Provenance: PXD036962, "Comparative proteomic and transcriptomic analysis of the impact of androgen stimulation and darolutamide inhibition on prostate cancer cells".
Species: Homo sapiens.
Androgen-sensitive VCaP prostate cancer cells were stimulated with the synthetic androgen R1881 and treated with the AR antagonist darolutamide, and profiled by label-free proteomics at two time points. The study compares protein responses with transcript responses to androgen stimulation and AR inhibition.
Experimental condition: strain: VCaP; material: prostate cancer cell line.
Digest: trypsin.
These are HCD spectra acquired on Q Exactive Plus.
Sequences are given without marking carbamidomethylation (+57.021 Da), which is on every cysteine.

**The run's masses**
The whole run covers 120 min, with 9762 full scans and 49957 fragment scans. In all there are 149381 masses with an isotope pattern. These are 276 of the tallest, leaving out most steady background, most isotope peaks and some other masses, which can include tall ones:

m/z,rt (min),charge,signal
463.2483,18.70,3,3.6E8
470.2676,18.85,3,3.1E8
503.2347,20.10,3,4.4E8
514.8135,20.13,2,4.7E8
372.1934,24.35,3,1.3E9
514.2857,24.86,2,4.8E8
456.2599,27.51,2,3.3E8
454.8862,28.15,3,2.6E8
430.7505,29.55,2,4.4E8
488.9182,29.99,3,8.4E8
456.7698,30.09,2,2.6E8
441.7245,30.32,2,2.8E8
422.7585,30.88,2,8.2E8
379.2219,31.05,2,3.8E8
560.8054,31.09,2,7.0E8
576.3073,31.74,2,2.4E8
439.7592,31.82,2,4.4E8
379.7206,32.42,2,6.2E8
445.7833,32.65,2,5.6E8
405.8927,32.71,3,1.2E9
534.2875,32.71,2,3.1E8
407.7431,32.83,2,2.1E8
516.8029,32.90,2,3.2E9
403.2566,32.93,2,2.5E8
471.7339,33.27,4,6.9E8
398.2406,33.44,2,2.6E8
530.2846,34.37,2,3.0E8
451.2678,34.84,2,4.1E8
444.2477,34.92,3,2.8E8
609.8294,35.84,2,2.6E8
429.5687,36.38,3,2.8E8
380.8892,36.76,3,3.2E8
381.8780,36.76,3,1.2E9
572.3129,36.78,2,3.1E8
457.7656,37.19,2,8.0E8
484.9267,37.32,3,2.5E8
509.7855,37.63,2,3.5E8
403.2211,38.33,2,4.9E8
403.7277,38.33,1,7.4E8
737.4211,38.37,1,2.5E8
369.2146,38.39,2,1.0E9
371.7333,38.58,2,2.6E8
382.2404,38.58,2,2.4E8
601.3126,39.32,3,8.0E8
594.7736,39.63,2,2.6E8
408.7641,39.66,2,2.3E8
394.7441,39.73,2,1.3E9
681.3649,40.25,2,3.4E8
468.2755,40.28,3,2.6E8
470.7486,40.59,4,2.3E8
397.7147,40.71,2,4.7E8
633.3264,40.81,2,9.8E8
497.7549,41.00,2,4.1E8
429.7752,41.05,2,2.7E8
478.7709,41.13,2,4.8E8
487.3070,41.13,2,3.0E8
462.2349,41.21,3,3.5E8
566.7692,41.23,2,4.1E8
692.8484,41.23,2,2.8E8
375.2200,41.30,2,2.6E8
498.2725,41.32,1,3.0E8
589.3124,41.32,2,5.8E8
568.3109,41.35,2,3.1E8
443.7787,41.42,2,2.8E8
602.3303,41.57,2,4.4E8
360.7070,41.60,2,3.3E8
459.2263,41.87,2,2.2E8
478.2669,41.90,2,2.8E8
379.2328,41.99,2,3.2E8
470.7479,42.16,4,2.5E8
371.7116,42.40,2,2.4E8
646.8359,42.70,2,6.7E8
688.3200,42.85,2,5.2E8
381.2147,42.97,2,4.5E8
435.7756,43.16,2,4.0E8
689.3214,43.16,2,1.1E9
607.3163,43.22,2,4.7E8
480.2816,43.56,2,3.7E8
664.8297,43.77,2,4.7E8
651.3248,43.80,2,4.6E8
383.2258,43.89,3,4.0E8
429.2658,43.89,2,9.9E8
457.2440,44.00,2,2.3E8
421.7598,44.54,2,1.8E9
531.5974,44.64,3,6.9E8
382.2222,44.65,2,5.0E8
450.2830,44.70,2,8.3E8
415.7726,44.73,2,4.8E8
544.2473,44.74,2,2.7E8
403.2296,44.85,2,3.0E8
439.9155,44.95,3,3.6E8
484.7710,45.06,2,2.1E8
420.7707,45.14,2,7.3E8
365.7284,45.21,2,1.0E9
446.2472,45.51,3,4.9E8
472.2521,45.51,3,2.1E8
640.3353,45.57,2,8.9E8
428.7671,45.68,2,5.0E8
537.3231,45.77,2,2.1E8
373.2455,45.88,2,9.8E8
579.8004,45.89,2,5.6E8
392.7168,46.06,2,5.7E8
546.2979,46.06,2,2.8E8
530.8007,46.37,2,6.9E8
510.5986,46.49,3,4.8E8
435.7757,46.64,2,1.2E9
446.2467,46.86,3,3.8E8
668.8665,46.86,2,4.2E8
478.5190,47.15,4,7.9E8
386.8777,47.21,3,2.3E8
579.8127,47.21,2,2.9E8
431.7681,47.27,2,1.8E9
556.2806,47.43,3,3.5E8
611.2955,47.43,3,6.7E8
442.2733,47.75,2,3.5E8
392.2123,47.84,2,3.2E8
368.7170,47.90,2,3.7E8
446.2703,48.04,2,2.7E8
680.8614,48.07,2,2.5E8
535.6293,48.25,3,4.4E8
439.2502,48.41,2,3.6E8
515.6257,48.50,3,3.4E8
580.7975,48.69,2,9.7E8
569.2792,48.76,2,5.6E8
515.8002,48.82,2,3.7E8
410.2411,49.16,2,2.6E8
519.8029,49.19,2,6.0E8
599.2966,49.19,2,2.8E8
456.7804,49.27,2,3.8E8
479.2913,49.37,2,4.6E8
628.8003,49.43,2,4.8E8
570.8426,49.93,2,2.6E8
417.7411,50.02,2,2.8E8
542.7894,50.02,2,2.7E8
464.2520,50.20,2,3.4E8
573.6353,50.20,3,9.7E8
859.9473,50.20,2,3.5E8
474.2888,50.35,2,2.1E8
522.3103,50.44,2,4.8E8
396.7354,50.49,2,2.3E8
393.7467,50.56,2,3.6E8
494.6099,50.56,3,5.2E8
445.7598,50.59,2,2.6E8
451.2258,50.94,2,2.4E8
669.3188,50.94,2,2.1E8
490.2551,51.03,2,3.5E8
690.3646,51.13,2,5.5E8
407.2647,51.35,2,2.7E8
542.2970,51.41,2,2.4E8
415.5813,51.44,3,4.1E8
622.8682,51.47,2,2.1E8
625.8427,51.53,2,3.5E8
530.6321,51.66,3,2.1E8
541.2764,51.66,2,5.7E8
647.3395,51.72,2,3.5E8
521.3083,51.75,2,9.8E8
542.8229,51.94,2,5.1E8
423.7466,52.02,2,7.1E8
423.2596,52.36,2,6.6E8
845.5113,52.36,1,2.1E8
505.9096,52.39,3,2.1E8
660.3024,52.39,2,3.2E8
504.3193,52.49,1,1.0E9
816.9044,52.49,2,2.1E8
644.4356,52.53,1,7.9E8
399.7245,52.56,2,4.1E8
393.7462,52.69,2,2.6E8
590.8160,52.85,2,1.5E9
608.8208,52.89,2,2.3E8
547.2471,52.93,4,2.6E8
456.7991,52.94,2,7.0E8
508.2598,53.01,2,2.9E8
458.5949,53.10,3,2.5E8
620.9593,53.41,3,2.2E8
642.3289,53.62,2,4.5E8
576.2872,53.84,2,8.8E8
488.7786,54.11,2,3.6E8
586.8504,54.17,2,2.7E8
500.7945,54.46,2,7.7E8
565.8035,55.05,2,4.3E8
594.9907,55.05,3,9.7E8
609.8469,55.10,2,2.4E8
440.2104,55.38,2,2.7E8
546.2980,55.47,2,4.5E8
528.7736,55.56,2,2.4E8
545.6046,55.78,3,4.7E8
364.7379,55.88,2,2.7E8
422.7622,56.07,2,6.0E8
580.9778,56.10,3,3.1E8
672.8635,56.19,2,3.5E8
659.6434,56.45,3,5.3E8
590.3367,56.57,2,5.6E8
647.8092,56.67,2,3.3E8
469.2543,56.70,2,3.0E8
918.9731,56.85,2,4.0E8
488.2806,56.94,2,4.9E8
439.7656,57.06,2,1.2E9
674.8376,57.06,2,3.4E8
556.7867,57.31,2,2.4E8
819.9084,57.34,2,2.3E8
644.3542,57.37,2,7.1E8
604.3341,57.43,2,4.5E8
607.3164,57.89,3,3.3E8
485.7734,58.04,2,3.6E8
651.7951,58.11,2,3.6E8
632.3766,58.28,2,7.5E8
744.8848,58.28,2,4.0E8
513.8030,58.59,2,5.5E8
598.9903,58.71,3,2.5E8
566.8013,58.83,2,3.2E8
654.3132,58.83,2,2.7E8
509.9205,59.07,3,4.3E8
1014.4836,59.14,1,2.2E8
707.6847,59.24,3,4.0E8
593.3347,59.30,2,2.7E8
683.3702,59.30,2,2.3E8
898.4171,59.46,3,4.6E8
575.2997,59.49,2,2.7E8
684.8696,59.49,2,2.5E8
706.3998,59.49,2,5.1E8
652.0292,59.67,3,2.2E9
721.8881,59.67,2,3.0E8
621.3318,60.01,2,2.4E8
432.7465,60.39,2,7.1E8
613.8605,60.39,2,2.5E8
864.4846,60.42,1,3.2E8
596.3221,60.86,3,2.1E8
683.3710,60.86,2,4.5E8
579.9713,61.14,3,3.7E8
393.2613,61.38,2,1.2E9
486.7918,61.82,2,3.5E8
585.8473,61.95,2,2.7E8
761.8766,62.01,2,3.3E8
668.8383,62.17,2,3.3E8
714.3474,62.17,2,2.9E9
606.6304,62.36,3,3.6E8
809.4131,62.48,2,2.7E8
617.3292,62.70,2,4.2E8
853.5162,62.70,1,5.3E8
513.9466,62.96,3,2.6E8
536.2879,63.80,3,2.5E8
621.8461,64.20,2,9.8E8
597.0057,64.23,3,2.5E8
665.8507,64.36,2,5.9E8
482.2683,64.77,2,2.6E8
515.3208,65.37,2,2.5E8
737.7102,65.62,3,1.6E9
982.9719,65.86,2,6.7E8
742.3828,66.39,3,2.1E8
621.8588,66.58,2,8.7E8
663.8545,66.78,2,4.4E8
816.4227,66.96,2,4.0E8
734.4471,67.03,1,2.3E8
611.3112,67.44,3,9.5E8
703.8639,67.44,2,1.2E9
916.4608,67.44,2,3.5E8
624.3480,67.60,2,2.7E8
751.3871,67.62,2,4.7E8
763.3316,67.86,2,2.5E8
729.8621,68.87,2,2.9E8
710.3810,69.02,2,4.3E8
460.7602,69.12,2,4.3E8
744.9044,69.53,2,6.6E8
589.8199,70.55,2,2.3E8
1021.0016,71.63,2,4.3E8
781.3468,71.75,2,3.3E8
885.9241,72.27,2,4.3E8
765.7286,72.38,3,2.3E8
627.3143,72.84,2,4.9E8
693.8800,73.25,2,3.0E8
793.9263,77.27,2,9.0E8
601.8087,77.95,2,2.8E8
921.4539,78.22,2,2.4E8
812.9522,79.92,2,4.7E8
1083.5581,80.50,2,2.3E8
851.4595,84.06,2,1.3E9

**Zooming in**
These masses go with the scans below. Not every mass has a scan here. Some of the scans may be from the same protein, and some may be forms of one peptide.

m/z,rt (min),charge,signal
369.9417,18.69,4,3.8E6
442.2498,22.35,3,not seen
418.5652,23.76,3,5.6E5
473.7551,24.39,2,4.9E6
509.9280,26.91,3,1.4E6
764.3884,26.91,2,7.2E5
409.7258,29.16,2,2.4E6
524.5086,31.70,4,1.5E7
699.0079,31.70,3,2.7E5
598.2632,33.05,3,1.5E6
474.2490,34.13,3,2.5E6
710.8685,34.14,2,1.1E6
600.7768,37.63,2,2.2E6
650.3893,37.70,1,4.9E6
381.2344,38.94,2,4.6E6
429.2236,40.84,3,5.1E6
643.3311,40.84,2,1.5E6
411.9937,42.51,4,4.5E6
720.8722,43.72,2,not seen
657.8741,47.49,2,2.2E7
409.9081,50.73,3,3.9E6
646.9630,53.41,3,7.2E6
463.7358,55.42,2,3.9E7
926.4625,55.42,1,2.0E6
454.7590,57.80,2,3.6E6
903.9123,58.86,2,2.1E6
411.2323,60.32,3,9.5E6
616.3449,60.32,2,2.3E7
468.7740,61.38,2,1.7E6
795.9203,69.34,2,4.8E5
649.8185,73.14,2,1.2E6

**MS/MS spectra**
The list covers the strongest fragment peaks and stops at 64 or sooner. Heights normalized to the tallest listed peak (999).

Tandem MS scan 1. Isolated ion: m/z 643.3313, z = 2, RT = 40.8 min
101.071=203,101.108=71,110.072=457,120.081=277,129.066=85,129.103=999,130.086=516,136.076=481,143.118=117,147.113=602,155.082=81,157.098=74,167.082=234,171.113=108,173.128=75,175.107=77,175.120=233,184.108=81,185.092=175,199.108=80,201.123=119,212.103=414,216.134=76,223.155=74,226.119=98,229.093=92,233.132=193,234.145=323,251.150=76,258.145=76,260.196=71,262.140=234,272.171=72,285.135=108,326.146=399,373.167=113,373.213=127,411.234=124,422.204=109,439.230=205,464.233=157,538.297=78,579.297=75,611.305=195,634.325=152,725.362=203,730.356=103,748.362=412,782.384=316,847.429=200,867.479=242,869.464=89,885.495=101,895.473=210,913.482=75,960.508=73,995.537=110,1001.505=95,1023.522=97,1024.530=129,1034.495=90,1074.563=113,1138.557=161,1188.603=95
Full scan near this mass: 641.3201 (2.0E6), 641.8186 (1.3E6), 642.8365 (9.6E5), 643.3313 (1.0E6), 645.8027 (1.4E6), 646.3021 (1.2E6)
Assigned peaks:
- 147.113: y1
- 234.145: y2
- 464.233: y4
- 611.305: y5
- 748.362: y6
- 847.429: y7
- 960.508: y8
- 1074.563: y9
- 1188.603: y10
- 212.103: b2
- 326.146: b3
- 439.230: b4
- 538.297: b5
- 129.103: y1-18
- 130.086: y1-17
- 216.134: y2-18
- 730.356: y6-18
- 422.204: b4-17
- 1034.495: b9-18
- 184.108: a2
- 411.234: a4
- 634.325: precursor-18^2
- 229.093: internal-NN
- 285.135: internal-HF
- 101.108: Imm-K
- 110.072: Imm-H
- 120.081: Imm-F
Putative IDs:
1. PNNLVHFTESK | 0.99

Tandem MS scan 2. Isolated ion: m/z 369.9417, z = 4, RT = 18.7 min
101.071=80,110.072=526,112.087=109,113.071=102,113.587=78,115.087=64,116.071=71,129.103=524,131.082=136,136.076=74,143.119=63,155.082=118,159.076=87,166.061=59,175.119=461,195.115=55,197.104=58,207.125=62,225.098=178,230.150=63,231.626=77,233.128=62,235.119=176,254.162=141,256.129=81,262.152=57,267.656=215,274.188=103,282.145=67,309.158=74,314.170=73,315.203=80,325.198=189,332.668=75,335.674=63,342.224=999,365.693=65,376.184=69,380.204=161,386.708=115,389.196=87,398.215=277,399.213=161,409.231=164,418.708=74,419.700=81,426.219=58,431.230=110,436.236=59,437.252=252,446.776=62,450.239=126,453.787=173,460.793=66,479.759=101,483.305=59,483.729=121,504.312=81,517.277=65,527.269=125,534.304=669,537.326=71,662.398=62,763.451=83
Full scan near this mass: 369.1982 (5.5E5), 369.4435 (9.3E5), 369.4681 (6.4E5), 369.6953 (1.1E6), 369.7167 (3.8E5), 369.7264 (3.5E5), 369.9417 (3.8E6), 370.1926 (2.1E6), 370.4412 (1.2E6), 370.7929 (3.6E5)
Assigned peaks:
- 175.119: y1
- 262.152: y2
- 399.213: y3
- 527.269: y4
- 332.668: y5^2
- 376.184: y6^2
- 419.700: y7^2
- 483.729: y9^2
- 398.215: b4
- 197.104: b2-17
- 380.204: b4-18
- 101.071: Imm-Q
- 110.072: Imm-H
- 112.087: Imm-R-17
Putative IDs:
1. RGPSLGASSHQHSR | 0.99

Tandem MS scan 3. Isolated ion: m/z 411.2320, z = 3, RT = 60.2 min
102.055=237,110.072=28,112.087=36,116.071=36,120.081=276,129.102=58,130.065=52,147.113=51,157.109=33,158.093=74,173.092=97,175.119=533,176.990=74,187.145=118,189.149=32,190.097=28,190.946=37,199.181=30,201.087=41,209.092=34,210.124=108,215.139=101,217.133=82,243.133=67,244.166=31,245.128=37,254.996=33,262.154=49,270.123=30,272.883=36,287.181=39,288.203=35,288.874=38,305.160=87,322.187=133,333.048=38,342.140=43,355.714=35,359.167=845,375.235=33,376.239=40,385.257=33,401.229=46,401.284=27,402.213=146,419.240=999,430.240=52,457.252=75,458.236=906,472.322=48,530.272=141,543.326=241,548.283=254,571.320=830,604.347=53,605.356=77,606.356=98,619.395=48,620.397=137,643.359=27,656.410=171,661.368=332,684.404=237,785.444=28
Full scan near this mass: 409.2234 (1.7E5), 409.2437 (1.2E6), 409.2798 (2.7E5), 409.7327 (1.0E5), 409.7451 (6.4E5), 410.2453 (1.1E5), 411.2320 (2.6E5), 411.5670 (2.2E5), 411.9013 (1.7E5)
Assigned peaks:
- 175.119: y1
- 322.187: y2
- 419.240: y3
- 210.124: y3^2
- 548.283: y4
- 661.368: y5
- 359.167: b3
- 458.236: b4
- 571.320: b5
- 684.404: b6
- 157.109: y1-18
- 158.093: y1-17
- 305.160: y2-17
- 401.229: y3-18
- 402.213: y3-17
- 530.272: y4-18
- 643.359: y5-18
- 342.140: b3-17
- 430.240: a4
- 543.326: a5
- 656.410: a6
- 215.139: internal-LE-28
- 217.133: internal-PF-28
- 243.133: internal-LE
- 245.128: internal-PF
- 102.055: Imm-E
- 112.087: Imm-R-17
- 120.081: Imm-F
Putative IDs:
1. RSDVLLEPFR | 0.99

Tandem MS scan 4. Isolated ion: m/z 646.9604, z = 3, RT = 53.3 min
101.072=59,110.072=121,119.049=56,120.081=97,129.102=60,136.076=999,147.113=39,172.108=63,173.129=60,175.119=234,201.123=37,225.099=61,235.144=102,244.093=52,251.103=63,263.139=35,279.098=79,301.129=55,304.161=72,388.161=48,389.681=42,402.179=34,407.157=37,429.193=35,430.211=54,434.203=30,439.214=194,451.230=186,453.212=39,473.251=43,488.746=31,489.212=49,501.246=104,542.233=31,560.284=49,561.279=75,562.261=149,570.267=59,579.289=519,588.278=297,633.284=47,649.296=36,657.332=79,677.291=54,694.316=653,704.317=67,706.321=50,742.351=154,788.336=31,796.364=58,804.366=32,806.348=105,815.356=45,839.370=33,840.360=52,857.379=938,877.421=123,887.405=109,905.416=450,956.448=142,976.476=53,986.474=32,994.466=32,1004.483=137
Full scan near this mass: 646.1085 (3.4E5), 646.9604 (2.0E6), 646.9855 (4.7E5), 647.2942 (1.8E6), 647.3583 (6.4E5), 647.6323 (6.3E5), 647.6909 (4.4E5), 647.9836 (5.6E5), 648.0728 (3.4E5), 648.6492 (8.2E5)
Assigned peaks: none made
Putative IDs: no peptide assigned

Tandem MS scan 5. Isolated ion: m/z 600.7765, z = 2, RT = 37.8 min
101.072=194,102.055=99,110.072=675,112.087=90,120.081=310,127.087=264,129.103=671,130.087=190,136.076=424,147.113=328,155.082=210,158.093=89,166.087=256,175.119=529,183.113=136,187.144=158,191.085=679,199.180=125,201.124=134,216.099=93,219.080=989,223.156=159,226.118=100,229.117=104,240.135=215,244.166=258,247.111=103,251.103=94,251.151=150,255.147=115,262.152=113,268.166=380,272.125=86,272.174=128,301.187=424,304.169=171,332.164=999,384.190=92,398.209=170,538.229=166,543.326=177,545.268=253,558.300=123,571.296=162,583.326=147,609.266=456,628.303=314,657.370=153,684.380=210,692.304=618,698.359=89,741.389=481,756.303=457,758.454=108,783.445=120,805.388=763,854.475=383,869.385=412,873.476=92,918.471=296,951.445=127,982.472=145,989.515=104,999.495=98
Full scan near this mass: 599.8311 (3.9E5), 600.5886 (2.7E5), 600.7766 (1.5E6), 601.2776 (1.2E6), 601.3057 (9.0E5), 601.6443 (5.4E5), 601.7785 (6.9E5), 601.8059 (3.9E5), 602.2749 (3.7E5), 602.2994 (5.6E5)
Assigned peaks:
- 175.119: y1
- 262.152: y2
- 756.303: y6
- 869.385: y7
- 982.472: y8
- 219.080: b2
- 332.164: b3
- 158.093: y1-17
- 155.082: b2-64
- 268.166: b3-64
- 191.085: a2
- 304.169: a3
- 102.055: Imm-E
- 112.087: Imm-R-17
Putative IDs:
1. M[+15.9949]ALLM[+31.9898]AEMSR | 0.50
2. M[+15.9949]ALLMAEM[+31.9898]SR | 0.40

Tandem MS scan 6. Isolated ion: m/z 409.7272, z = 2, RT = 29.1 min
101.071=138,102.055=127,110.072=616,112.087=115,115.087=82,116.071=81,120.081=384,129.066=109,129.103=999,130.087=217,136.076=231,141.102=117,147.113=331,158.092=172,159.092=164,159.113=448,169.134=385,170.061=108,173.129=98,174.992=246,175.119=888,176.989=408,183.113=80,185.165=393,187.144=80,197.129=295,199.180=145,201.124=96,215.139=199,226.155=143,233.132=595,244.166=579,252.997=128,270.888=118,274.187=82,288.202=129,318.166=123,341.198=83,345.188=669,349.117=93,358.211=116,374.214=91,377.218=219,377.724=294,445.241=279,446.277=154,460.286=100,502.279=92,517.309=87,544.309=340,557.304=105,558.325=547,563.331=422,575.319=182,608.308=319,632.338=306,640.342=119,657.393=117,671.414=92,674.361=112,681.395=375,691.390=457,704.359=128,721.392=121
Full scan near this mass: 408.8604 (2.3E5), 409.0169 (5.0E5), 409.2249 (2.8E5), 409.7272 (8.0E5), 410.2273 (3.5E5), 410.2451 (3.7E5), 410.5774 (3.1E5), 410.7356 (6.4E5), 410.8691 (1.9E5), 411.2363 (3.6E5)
Assigned peaks:
- 147.113: y1
- 244.166: y2
- 358.211: y3
- 445.241: y4
- 558.325: y5
- 671.414: y6
- 374.214: b3
- 129.103: y1-18
- 130.087: y1-17
- 226.155: y2-18
- 197.129: b2-64
- 233.132: a2
- 377.724: precursor-64^2
Putative IDs:
1. M[+15.9949]ILSNPK | 0.98

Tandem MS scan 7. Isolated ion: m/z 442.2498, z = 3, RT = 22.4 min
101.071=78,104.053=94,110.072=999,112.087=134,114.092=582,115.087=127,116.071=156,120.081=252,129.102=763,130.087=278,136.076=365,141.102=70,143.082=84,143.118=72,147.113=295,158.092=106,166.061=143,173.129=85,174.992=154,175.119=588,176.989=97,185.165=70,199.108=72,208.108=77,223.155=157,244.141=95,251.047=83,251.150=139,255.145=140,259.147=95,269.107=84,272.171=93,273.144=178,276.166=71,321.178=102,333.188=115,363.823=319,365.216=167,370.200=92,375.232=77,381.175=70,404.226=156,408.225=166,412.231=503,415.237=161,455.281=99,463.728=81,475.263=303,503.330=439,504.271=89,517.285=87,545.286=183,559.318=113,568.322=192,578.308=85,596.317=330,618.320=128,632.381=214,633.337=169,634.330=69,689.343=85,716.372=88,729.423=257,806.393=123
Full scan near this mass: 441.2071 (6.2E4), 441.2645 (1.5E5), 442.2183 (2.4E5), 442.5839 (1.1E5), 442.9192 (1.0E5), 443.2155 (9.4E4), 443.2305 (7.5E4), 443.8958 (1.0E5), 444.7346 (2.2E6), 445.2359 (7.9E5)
Assigned peaks:
- 175.119: y1
- 503.330: y4
- 729.423: y6
- 365.216: y6^2
- 244.141: b2
- 412.231: b4
- 255.145: b5^2
- 596.317: b6
- 158.092: y1-17
- 578.308: b6-18
- 568.322: a6
- 112.087: Imm-R-17
Putative IDs:
1. SRPAPSPESIKR | 0.99

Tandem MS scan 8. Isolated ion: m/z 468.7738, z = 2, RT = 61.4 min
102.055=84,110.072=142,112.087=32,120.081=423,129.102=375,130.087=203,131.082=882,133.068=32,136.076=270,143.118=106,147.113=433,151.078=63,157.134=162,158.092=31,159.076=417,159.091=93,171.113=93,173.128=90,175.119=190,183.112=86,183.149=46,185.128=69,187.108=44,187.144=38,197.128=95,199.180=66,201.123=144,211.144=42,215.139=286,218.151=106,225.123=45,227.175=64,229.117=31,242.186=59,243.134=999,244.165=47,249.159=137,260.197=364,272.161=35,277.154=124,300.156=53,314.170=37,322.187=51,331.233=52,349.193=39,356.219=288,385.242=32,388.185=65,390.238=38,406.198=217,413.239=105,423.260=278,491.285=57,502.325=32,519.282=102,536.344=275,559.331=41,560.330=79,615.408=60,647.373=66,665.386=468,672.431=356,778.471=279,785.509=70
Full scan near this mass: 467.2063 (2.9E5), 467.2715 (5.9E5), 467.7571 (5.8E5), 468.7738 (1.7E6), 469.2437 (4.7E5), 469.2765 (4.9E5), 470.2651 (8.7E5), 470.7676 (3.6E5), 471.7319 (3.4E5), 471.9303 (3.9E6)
Assigned peaks:
- 147.113: y1
- 260.197: y2
- 423.260: y3
- 536.344: y4
- 665.386: y5
- 778.471: y6
- 159.076: b2
- 272.161: b3
- 129.102: y1-18
- 130.087: y1-17
- 242.186: y2-18
- 647.373: y5-18
- 131.082: a2
- 244.165: a3
- 314.170: internal-AIE
- 356.219: internal-IEI
- 388.185: internal-EIY-18
- 390.238: internal-IYL
- 406.198: internal-EIY
- 519.282: internal-IEIY
- 102.055: Imm-E
- 136.076: Imm-Y
Putative IDs:
1. SAIEIYLK | 0.99

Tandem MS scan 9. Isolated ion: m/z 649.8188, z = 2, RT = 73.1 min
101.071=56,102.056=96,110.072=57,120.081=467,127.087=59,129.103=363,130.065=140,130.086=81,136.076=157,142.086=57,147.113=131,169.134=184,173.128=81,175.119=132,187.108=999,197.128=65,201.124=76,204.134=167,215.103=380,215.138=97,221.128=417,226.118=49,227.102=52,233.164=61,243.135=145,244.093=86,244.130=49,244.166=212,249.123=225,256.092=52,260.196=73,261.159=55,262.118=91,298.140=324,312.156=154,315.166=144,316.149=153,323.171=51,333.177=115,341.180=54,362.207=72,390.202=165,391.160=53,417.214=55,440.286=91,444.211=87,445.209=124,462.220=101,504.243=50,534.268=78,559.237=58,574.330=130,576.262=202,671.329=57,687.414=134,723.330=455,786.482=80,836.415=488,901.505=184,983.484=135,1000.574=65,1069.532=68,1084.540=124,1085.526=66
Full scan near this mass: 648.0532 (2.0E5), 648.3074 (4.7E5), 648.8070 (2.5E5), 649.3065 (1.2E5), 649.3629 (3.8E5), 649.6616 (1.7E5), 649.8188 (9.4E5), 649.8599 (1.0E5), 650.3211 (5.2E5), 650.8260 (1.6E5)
Assigned peaks:
- 147.113: y1
- 204.134: y2
- 333.177: y3
- 462.220: y4
- 576.262: y5
- 723.330: y6
- 836.415: y7
- 983.484: y8
- 1084.540: y9
- 215.103: b2
- 316.149: b3
- 129.103: y1-18
- 130.086: y1-17
- 315.166: y3-18
- 444.211: y4-18
- 559.237: y5-17
- 298.140: b3-18
- 445.209: b4-18
- 187.108: a2
- 173.128: internal-VT-28
- 201.124: internal-VT
- 221.128: internal-TF-28
- 233.164: internal-FL-28
- 244.093: internal-NE
- 249.123: internal-TF
- 261.159: internal-FL
- 262.118: internal-FN
- 362.207: internal-TFL
- 391.160: internal-FNE
- 504.243: internal-LFNE
- 102.056: Imm-E
- 120.081: Imm-F
Putative IDs:
1. DVTFLFNEEGK | 0.99
Likely co-fragmented peptide: EAPVDVLTQIGR, charge 2, m/z 649.36; its peaks: y1 175.119, y5 574.330, y6 687.414, y7 786.482, y8 901.505, y9 1000.574

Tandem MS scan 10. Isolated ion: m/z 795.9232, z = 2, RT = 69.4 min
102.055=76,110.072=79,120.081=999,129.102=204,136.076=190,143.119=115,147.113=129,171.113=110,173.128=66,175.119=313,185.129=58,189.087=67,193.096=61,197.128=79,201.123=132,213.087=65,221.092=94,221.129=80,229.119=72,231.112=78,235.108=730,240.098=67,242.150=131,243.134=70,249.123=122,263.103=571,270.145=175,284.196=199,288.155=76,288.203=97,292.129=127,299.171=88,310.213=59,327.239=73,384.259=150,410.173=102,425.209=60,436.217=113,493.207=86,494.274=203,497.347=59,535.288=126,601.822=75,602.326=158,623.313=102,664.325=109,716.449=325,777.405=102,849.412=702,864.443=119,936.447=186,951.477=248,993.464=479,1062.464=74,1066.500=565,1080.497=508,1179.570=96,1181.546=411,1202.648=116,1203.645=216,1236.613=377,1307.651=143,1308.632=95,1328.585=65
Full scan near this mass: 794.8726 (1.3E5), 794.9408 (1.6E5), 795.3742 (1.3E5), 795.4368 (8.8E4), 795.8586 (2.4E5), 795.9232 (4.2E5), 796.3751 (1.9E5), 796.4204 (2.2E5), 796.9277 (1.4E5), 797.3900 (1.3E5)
Assigned peaks:
- 175.119: y1
- 436.217: y4
- 535.288: y5
- 664.325: y6
- 777.405: y7
- 864.443: y8
- 951.477: y9
- 1066.500: y10
- 1179.570: y11
- 1236.613: y12
- 1307.651: y13
- 171.113: b2
- 284.196: b3
- 143.119: a2
- 242.150: internal-GLA
- 270.145: internal-SSL-18
- 288.155: internal-SSL
- 299.171: internal-GLAG
- 102.055: Imm-E
Putative IDs:
1. LGLAGIDSSLEVSSSR | 0.99
Likely co-fragmented peptide: DFFTSGSPEETAFR, charge 2, m/z 795.86; its peaks: b2 263.103, b3 410.173, y4 494.274, y5 623.313, y7 849.412, y8 936.447, y9 993.464, y10 1080.497, y11 1181.546

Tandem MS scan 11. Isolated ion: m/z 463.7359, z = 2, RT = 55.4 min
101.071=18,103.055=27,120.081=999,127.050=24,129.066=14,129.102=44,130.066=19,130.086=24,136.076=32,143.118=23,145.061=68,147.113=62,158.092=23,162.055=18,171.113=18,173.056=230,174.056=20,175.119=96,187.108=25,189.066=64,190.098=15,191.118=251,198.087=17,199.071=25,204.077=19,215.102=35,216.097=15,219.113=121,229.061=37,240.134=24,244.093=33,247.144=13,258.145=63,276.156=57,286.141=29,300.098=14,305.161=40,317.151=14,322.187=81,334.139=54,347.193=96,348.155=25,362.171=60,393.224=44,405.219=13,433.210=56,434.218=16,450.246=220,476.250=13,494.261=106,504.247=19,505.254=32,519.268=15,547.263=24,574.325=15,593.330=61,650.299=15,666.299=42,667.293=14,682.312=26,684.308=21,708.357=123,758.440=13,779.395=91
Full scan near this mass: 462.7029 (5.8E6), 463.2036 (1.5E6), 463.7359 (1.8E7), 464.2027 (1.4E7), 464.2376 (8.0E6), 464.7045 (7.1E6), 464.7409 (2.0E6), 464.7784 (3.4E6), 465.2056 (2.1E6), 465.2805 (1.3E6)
Assigned peaks:
- 147.113: y1
- 276.156: y2
- 347.193: y3
- 494.261: y4
- 593.330: y5
- 708.357: y6
- 779.395: y7
- 219.113: b2
- 334.139: b3
- 433.210: b4
- 129.102: y1-18
- 130.086: y1-17
- 258.145: y2-18
- 476.250: y4-18
- 191.118: a2
- 187.108: internal-DV-28
- 215.102: internal-DV
- 247.144: internal-VF
- 286.141: internal-ADV
- 348.155: internal-FAE
- 362.171: internal-DVF
- 120.081: Imm-F
Putative IDs:
1. FADVFAEK | 0.99

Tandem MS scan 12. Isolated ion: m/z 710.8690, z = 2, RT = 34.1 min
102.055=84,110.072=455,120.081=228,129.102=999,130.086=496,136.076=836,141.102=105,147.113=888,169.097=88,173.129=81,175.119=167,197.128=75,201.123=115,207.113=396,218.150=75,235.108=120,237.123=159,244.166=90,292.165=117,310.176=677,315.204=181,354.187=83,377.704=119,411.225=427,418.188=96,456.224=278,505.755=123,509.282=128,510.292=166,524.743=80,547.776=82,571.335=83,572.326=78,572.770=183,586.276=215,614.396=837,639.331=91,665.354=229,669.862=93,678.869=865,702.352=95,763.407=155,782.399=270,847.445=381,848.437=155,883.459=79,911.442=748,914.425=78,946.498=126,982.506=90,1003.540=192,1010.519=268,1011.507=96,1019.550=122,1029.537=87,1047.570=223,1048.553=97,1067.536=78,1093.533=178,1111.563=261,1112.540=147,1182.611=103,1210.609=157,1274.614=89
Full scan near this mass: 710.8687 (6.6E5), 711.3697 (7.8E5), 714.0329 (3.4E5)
Assigned peaks:
- 147.113: y1
- 310.176: y2
- 411.225: y3
- 510.292: y4
- 639.331: y5
- 1003.540: y9
- 418.188: b3
- 586.276: b5
- 782.399: b7
- 911.442: b8
- 456.224: b8^2
- 1010.519: b9
- 505.755: b9^2
- 1111.563: b10
- 1274.614: b11
- 129.102: y1-18
- 130.086: y1-17
- 292.165: y2-18
- 354.187: b3-64
- 847.445: b8-64
- 1093.533: b10-18
- 547.776: b10-17^2
- 678.869: precursor-64^2
- 702.352: precursor-17^2
- 141.102: internal-PA-28
- 169.097: internal-PA
- 173.129: internal-VT-28
- 197.128: internal-PV
- 201.123: internal-VT
- 102.055: Imm-E
- 136.076: Imm-Y
Putative IDs:
1. M[+15.9949]NRPAPVEVTYK | 0.99

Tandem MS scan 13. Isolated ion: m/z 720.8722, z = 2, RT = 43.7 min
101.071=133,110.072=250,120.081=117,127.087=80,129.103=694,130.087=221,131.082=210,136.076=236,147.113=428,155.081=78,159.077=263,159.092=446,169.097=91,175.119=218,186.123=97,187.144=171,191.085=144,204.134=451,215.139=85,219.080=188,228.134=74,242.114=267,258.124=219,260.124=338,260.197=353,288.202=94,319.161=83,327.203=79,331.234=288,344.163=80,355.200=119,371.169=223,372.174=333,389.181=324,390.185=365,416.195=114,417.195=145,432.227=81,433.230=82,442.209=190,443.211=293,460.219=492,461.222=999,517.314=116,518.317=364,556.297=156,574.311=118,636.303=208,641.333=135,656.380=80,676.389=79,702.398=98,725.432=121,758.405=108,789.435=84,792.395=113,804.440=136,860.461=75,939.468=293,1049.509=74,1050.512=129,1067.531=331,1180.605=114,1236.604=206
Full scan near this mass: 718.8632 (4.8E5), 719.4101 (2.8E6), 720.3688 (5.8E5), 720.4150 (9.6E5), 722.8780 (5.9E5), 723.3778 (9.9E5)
Assigned peaks:
- 147.113: y1
- 204.134: y2
- 319.161: y3
- 636.303: y6
- 792.395: y7
- 939.468: y8
- 1067.531: y9
- 1180.605: y10
- 641.333: y11^2
- 159.077: b2
- 260.124: b3
- 804.440: b7
- 1236.604: b11
- 129.103: y1-18
- 130.087: y1-17
- 186.123: y2-18
- 1049.509: y9-18
- 1050.512: y9-17
- 242.114: b3-18
- 355.200: b4-18
- 131.082: a2
- 101.071: Imm-Q
- 120.081: Imm-F
- 136.076: Imm-Y
Putative IDs:
1. SATLQFRPGYDGK isolated at M+1 | 0.99

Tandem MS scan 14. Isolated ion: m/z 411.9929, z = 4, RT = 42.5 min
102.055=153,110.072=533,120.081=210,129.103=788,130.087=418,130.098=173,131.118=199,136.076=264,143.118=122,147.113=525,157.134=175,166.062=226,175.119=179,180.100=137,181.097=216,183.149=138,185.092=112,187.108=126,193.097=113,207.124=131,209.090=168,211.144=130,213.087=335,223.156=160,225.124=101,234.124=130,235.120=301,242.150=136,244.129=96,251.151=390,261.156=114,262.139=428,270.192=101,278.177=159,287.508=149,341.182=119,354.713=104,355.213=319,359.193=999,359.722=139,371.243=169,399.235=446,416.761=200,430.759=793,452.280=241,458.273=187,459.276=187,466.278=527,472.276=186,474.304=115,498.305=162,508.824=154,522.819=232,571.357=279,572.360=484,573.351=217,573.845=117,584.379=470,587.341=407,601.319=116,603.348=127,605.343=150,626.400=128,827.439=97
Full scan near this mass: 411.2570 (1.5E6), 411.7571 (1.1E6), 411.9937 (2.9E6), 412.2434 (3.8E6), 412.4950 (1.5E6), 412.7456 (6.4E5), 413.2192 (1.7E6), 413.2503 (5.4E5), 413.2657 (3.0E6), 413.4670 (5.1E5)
Assigned peaks:
- 147.113: y1
- 262.139: y2
- 359.193: y3
- 180.100: y3^2
- 472.276: y4
- 601.319: y5
- 270.192: b2
- 399.235: b3
- 498.305: b4
- 626.400: b5
- 430.759: b7^2
- 287.508: b7^3
- 466.278: b8^2
- 522.819: b9^2
- 587.341: b10^2
- 129.103: y1-18
- 130.087: y1-17
- 244.129: y2-18
- 341.182: y3-18
- 371.243: a3
- 183.149: internal-LP-28
- 185.092: internal-PD-28
- 207.124: internal-PH-28
- 211.144: internal-LP
- 213.087: internal-PD
- 235.120: internal-PH
- 102.055: Imm-E
- 110.072: Imm-H
Putative IDs:
1. RLEVKPHALELPDK | 0.99

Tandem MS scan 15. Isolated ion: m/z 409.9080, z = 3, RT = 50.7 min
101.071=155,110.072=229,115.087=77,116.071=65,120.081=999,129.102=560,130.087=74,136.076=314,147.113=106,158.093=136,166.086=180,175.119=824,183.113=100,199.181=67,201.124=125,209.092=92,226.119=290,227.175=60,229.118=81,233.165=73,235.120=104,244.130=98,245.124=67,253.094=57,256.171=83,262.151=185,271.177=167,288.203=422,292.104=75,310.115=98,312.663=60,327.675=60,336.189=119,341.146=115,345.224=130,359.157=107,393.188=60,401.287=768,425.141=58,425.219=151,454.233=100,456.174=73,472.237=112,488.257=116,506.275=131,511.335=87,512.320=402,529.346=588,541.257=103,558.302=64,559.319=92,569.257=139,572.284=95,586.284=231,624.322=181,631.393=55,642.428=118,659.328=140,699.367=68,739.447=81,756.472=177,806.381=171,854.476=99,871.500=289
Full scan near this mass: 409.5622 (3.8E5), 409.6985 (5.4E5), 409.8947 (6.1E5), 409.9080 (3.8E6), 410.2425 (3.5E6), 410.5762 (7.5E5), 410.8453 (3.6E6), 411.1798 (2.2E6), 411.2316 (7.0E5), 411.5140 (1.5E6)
Assigned peaks:
- 175.119: y1
- 288.203: y2
- 401.287: y3
- 529.346: y4
- 642.428: y5
- 756.472: y6
- 871.500: y7
- 229.118: b2
- 472.237: b4
- 586.284: b5
- 699.367: b6
- 158.093: y1-17
- 271.177: y2-17
- 511.335: y4-18
- 512.320: y4-17
- 739.447: y6-17
- 854.476: y7-17
- 454.233: b4-18
- 569.257: b5-17
- 201.124: a2
- 199.181: internal-IL-28
- 227.175: internal-IL
- 244.130: internal-DK
- 359.157: internal-DKD
- 101.071: Imm-Q
Putative IDs:
1. LDKDNLQILR | 0.99

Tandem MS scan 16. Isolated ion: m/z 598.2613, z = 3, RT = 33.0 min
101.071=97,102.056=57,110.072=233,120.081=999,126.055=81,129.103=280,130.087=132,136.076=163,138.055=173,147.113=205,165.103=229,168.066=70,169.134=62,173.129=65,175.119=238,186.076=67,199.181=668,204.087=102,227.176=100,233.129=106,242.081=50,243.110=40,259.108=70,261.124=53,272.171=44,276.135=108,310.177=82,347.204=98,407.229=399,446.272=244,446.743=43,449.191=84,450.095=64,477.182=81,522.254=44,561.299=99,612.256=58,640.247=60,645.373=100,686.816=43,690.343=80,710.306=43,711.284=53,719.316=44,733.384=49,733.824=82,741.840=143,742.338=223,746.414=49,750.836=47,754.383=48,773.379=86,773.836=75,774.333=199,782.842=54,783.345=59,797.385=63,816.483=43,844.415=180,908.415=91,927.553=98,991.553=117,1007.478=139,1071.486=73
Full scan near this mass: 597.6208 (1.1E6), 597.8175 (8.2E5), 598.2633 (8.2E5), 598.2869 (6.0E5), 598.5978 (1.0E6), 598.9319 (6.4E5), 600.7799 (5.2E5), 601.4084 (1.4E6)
Assigned peaks:
- 147.113: y1
- 310.177: y2
- 407.229: y3
- 522.254: y4
- 797.385: y6
- 276.135: b2
- 129.103: y1-18
- 130.087: y1-17
- 733.384: y6-64
- 259.108: b2-17
- 101.071: Imm-Q
- 102.056: Imm-E
- 120.081: Imm-F
- 136.076: Imm-Y
Putative IDs:
1. FQEEM[+15.9949]DTVM[+15.9949]KDPYK | 0.90

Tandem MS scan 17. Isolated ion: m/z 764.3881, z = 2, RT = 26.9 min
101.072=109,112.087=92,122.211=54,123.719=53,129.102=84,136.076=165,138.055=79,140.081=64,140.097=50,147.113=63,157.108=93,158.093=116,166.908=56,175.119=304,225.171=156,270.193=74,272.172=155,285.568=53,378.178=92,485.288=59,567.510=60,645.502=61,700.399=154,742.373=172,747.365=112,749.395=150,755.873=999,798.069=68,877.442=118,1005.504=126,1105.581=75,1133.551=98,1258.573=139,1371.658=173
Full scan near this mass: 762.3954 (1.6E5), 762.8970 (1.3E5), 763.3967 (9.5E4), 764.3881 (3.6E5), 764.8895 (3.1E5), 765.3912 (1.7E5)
Assigned peaks:
- 175.119: y1
- 1258.573: y10
- 1371.658: y11
- 270.193: b2
- 485.288: b4
- 749.395: b6
- 877.442: b7
- 1005.504: b8
- 1133.551: b9
- 157.108: y1-18
- 158.093: y1-17
- 378.178: y3-17
- 755.873: precursor-17^2
- 101.072: Imm-Q
- 112.087: Imm-R-17
- 136.076: Imm-Y
Putative IDs:
1. RISQTYQQQYGR | 0.99

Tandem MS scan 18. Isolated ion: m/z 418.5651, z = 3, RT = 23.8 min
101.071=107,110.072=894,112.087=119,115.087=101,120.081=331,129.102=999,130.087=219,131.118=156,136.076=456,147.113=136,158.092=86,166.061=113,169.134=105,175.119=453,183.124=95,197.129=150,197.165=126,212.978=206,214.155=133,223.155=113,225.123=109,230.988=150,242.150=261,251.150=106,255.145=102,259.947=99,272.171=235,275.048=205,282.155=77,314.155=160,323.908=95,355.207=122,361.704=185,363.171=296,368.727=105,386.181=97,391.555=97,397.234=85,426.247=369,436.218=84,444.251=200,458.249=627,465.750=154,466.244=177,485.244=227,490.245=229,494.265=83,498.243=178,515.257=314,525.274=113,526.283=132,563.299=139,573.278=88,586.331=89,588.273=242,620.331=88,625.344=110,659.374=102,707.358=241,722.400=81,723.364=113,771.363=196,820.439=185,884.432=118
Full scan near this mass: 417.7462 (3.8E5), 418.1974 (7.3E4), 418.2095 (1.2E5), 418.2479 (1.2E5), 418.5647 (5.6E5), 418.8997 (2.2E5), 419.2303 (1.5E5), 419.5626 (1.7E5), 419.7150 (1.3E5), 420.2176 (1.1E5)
Assigned peaks:
- 175.119: y1
- 272.171: y2
- 490.245: y4
- 314.155: y5^2
- 771.363: y7
- 386.181: y7^2
- 884.432: y8
- 563.299: y10^2
- 158.092: y1-17
- 255.145: y2-17
- 355.207: y3-64
- 426.247: y4-64
- 282.155: y5-64^2
- 707.358: y7-64
- 820.439: y8-64
- 498.243: y9-17^2
- 397.234: precursor-64^3
- 101.071: Imm-Q
- 110.072: Imm-H
- 112.087: Imm-R-17
Putative IDs:
1. KLQLSGHAM[+15.9949]PR | 0.99

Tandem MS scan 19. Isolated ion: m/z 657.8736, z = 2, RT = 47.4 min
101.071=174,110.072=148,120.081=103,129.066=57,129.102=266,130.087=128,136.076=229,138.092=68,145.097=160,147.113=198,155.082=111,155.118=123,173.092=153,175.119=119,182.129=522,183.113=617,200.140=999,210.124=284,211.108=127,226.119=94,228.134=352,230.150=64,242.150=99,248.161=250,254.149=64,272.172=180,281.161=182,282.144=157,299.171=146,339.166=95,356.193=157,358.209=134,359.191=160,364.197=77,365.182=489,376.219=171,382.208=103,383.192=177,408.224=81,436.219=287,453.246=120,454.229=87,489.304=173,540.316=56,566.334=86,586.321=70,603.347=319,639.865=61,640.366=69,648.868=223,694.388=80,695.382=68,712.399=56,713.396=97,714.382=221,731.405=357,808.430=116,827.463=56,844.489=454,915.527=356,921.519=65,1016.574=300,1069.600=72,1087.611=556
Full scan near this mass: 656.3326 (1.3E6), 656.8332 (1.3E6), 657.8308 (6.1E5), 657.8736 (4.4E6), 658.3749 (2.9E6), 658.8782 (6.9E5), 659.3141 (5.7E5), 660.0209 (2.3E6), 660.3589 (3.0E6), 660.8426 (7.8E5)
Assigned peaks:
- 147.113: y1
- 248.161: y2
- 376.219: y3
- 489.304: y4
- 603.347: y5
- 731.405: y6
- 844.489: y7
- 915.527: y8
- 1016.574: y9
- 1087.611: y10
- 228.134: b2
- 299.171: b3
- 712.399: b7
- 129.102: y1-18
- 130.087: y1-17
- 230.150: y2-18
- 358.209: y3-18
- 359.191: y3-17
- 586.321: y5-17
- 713.396: y6-18
- 714.382: y6-17
- 827.463: y7-17
- 1069.600: y10-18
- 210.124: b2-18
- 211.108: b2-17
- 281.161: b3-18
- 282.144: b3-17
- 382.208: b4-18
- 383.192: b4-17
- 453.246: b5-18
- 454.229: b5-17
- 566.334: b6-18
- 694.388: b7-18
- 808.430: b8-18
- 921.519: b9-18
- 101.071: a1
- 200.140: a2
- 648.868: precursor-18^2
- 145.097: internal-AT-28
- 155.082: internal-AT-18
- 173.092: internal-AT
- 242.150: internal-LQ
- 356.193: internal-LQN
Putative IDs:
1. QVATALQNLQTK | 0.99

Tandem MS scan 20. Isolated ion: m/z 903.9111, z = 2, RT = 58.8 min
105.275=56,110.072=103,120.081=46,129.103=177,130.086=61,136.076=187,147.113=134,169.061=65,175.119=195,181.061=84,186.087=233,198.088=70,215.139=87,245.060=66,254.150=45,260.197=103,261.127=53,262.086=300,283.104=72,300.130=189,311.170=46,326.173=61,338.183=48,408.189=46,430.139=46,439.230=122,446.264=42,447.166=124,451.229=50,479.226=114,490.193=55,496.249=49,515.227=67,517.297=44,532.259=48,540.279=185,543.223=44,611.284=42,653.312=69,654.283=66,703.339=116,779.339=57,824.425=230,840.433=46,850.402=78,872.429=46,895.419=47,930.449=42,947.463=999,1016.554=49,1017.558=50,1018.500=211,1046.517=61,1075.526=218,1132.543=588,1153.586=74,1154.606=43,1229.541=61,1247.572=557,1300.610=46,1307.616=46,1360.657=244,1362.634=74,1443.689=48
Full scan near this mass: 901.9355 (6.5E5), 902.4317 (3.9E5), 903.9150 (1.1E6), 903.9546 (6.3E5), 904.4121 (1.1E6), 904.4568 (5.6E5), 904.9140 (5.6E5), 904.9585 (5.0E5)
Assigned peaks:
- 175.119: y1
- 338.183: y2
- 439.230: y3
- 540.279: y4
- 703.339: y5
- 850.402: y6
- 947.463: y7
- 1018.500: y8
- 1075.526: y9
- 1132.543: y10
- 1247.572: y11
- 1360.657: y12
- 186.087: b2
- 300.130: b3
- 447.166: b4
- 1443.689: y13-64
- 169.061: b2-17
- 283.104: b3-17
- 430.139: b4-17
- 496.249: b5-64
- 543.223: b5-17
- 261.127: internal-M[+15.9949]L
- 262.086: internal-NM[+15.9949]
- 408.189: internal-PFY
- 479.226: internal-APFY
- 490.193: internal-NM[+15.9949]LD
- 120.081: Imm-F
- 136.076: Imm-Y
Putative IDs:
1. GQNM[+15.9949]LDGGAPFYTTYR | 0.99

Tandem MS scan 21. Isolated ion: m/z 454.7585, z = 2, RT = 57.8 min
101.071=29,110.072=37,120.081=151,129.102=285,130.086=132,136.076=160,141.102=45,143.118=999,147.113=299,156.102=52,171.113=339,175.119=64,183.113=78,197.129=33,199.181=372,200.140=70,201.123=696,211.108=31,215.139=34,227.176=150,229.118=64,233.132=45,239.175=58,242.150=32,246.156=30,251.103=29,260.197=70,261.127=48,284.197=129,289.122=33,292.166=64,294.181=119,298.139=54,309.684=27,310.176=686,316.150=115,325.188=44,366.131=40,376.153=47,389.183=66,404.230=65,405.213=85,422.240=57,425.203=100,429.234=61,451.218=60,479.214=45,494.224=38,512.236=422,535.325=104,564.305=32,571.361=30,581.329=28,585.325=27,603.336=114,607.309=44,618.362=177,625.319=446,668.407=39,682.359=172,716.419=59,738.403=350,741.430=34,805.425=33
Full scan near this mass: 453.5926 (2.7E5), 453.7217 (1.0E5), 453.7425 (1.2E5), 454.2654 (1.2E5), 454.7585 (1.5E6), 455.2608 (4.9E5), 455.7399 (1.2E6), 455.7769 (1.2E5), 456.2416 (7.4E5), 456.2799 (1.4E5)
Assigned peaks:
- 147.113: y1
- 310.176: y2
- 425.203: y3
- 512.236: y4
- 625.319: y5
- 738.403: y6
- 171.113: b2
- 284.197: b3
- 129.102: y1-18
- 130.086: y1-17
- 292.166: y2-18
- 494.224: y4-18
- 607.309: y5-18
- 581.329: b6-18
- 143.118: a2
- 183.113: internal-LS-18
- 199.181: internal-LL-28
- 201.123: internal-LS
- 227.176: internal-LL
- 298.139: internal-LSD-18
- 316.150: internal-LSD
- 366.131: internal-SDY
- 429.234: internal-LLSD
- 479.214: internal-LSDY
- 136.076: Imm-Y
Putative IDs:
1. GLLLSDYK | 0.99

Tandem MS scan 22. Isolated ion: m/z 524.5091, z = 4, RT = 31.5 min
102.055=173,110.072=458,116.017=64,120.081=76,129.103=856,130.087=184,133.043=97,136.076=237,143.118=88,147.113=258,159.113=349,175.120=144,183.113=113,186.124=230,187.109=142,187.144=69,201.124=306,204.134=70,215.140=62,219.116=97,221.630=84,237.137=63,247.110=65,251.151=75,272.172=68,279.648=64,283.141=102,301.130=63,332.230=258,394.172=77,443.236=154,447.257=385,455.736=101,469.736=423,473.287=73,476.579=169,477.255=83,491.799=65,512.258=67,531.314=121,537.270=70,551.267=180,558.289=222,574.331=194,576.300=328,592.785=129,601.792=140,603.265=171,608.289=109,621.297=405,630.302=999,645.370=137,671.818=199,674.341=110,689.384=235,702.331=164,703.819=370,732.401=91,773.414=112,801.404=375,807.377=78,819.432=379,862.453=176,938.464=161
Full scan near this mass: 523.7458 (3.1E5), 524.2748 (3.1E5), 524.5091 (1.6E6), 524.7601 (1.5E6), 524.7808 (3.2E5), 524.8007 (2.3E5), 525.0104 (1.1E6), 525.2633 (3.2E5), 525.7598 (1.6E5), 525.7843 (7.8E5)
Assigned peaks:
- 147.113: y1
- 332.230: y3
- 447.257: y4
- 576.300: y5
- 689.384: y6
- 443.236: b4
- 603.265: b5
- 702.331: b6
- 801.404: b7
- 938.464: b8
- 469.736: b8^2
- 551.267: b9^2
- 601.792: b10^2
- 630.302: b11^2
- 703.819: b12^2
- 129.103: y1-18
- 130.087: y1-17
- 558.289: y5-18
- 279.648: y5-18^2
- 592.785: b10-18^2
- 621.297: b11-18^2
- 674.341: a6
- 773.414: a7
- 186.124: internal-GK
- 237.137: internal-VH
- 301.130: internal-HY
- 102.055: Imm-E
- 110.072: Imm-H
- 133.043: Imm-C(cam)
- 136.076: Imm-Y
Putative IDs:
1. RGQTCVVHYTGM[+15.9949]LEDGKK | 0.98

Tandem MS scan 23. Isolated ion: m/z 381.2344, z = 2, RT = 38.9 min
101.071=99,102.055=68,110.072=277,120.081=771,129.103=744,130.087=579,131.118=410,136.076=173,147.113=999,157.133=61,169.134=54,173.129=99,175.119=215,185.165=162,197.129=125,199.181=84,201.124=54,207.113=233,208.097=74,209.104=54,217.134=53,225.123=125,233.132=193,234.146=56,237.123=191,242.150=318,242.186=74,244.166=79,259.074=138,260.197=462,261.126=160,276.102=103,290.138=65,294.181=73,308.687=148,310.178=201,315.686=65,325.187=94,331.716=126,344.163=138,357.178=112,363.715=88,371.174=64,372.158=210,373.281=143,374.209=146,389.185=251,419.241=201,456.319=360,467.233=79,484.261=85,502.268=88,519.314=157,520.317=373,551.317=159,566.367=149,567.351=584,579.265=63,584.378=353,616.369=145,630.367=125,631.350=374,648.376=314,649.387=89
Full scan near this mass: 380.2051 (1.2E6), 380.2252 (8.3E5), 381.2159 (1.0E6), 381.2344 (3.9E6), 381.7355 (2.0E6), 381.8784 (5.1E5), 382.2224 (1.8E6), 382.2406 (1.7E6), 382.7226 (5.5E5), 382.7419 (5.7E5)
Assigned peaks: none made
Putative IDs: not identified

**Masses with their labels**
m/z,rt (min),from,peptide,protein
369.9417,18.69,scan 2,RGPSLGASSHQHSR,CENPA
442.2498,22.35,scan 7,SRPAPSPESIKR,DDX54
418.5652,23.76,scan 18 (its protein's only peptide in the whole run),KLQLSGHAM[+15.9949]PR,STIM1 (rests on one peptide)
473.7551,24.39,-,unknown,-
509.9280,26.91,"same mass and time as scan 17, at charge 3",RISQTYQQQYGR,ANXA4
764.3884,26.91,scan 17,RISQTYQQQYGR,ANXA4
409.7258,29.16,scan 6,M[+15.9949]ILSNPK,NAA16
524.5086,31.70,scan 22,RGQTCVVHYTGM[+15.9949]LEDGKK,FKBP1A
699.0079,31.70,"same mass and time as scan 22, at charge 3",RGQTCVVHYTGM[+15.9949]LEDGKK,FKBP1A
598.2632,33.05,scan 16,FQEEM[+15.9949]DTVM[+15.9949]KDPYK,GNL2
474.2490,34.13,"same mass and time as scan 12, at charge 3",M[+15.9949]NRPAPVEVTYK,PTP4A1
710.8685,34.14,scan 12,M[+15.9949]NRPAPVEVTYK,PTP4A1
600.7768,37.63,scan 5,M[+15.9949]ALLM[+31.9898]AEMSR (site uncertain),VCL
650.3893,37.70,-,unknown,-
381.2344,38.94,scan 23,unknown,-
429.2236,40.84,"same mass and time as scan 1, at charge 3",PNNLVHFTESK,UBR4
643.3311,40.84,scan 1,PNNLVHFTESK,UBR4
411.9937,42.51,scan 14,RLEVKPHALELPDK,RPL7L1
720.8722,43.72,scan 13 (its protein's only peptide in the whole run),SATLQFRPGYDGK isolated at M+1,SDK1 (rests on one peptide)
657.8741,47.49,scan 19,QVATALQNLQTK,VCL
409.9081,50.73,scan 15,LDKDNLQILR,NAA16
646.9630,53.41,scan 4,unknown,-
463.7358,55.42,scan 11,FADVFAEK,AMACR
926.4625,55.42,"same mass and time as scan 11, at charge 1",FADVFAEK,AMACR
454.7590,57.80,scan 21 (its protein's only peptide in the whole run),GLLLSDYK,RARS2 (rests on one peptide)
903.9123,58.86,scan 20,GQNM[+15.9949]LDGGAPFYTTYR,AMACR
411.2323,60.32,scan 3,RSDVLLEPFR,AMACR
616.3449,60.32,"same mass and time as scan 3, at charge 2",RSDVLLEPFR,AMACR
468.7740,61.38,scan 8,SAIEIYLK,NAA16
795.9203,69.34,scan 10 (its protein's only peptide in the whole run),LGLAGIDSSLEVSSSR,MED13L (rests on one peptide)
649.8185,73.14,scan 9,DVTFLFNEEGK,UBR4

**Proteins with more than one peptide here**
- Scans 1 and 9: 2 peptides of E3 ubiquitin-protein ligase UBR4 (UBR4, Q5T4S7). These scans cover residues 2048-2058 and 2585-2595 of its 5183 residues.
- Scans 3, 11 and 20: 3 peptides of Alpha-methylacyl-CoA racemase (AMACR, Q9UHK6). These scans cover residues 72-81, 209-224 and 271-278 of its 382 residues.
- Scans 5 and 19: 2 peptides of Vinculin (VCL, P18206). These scans cover residues 465-476 and 994-1003 of its 1134 residues.
- Scans 6, 8 and 15: 3 peptides of N-alpha-acetyltransferase 16, NatA auxiliary subunit (NAA16, Q6N069). These scans cover residues 35-41, 109-118 and 560-567 of its 864 residues.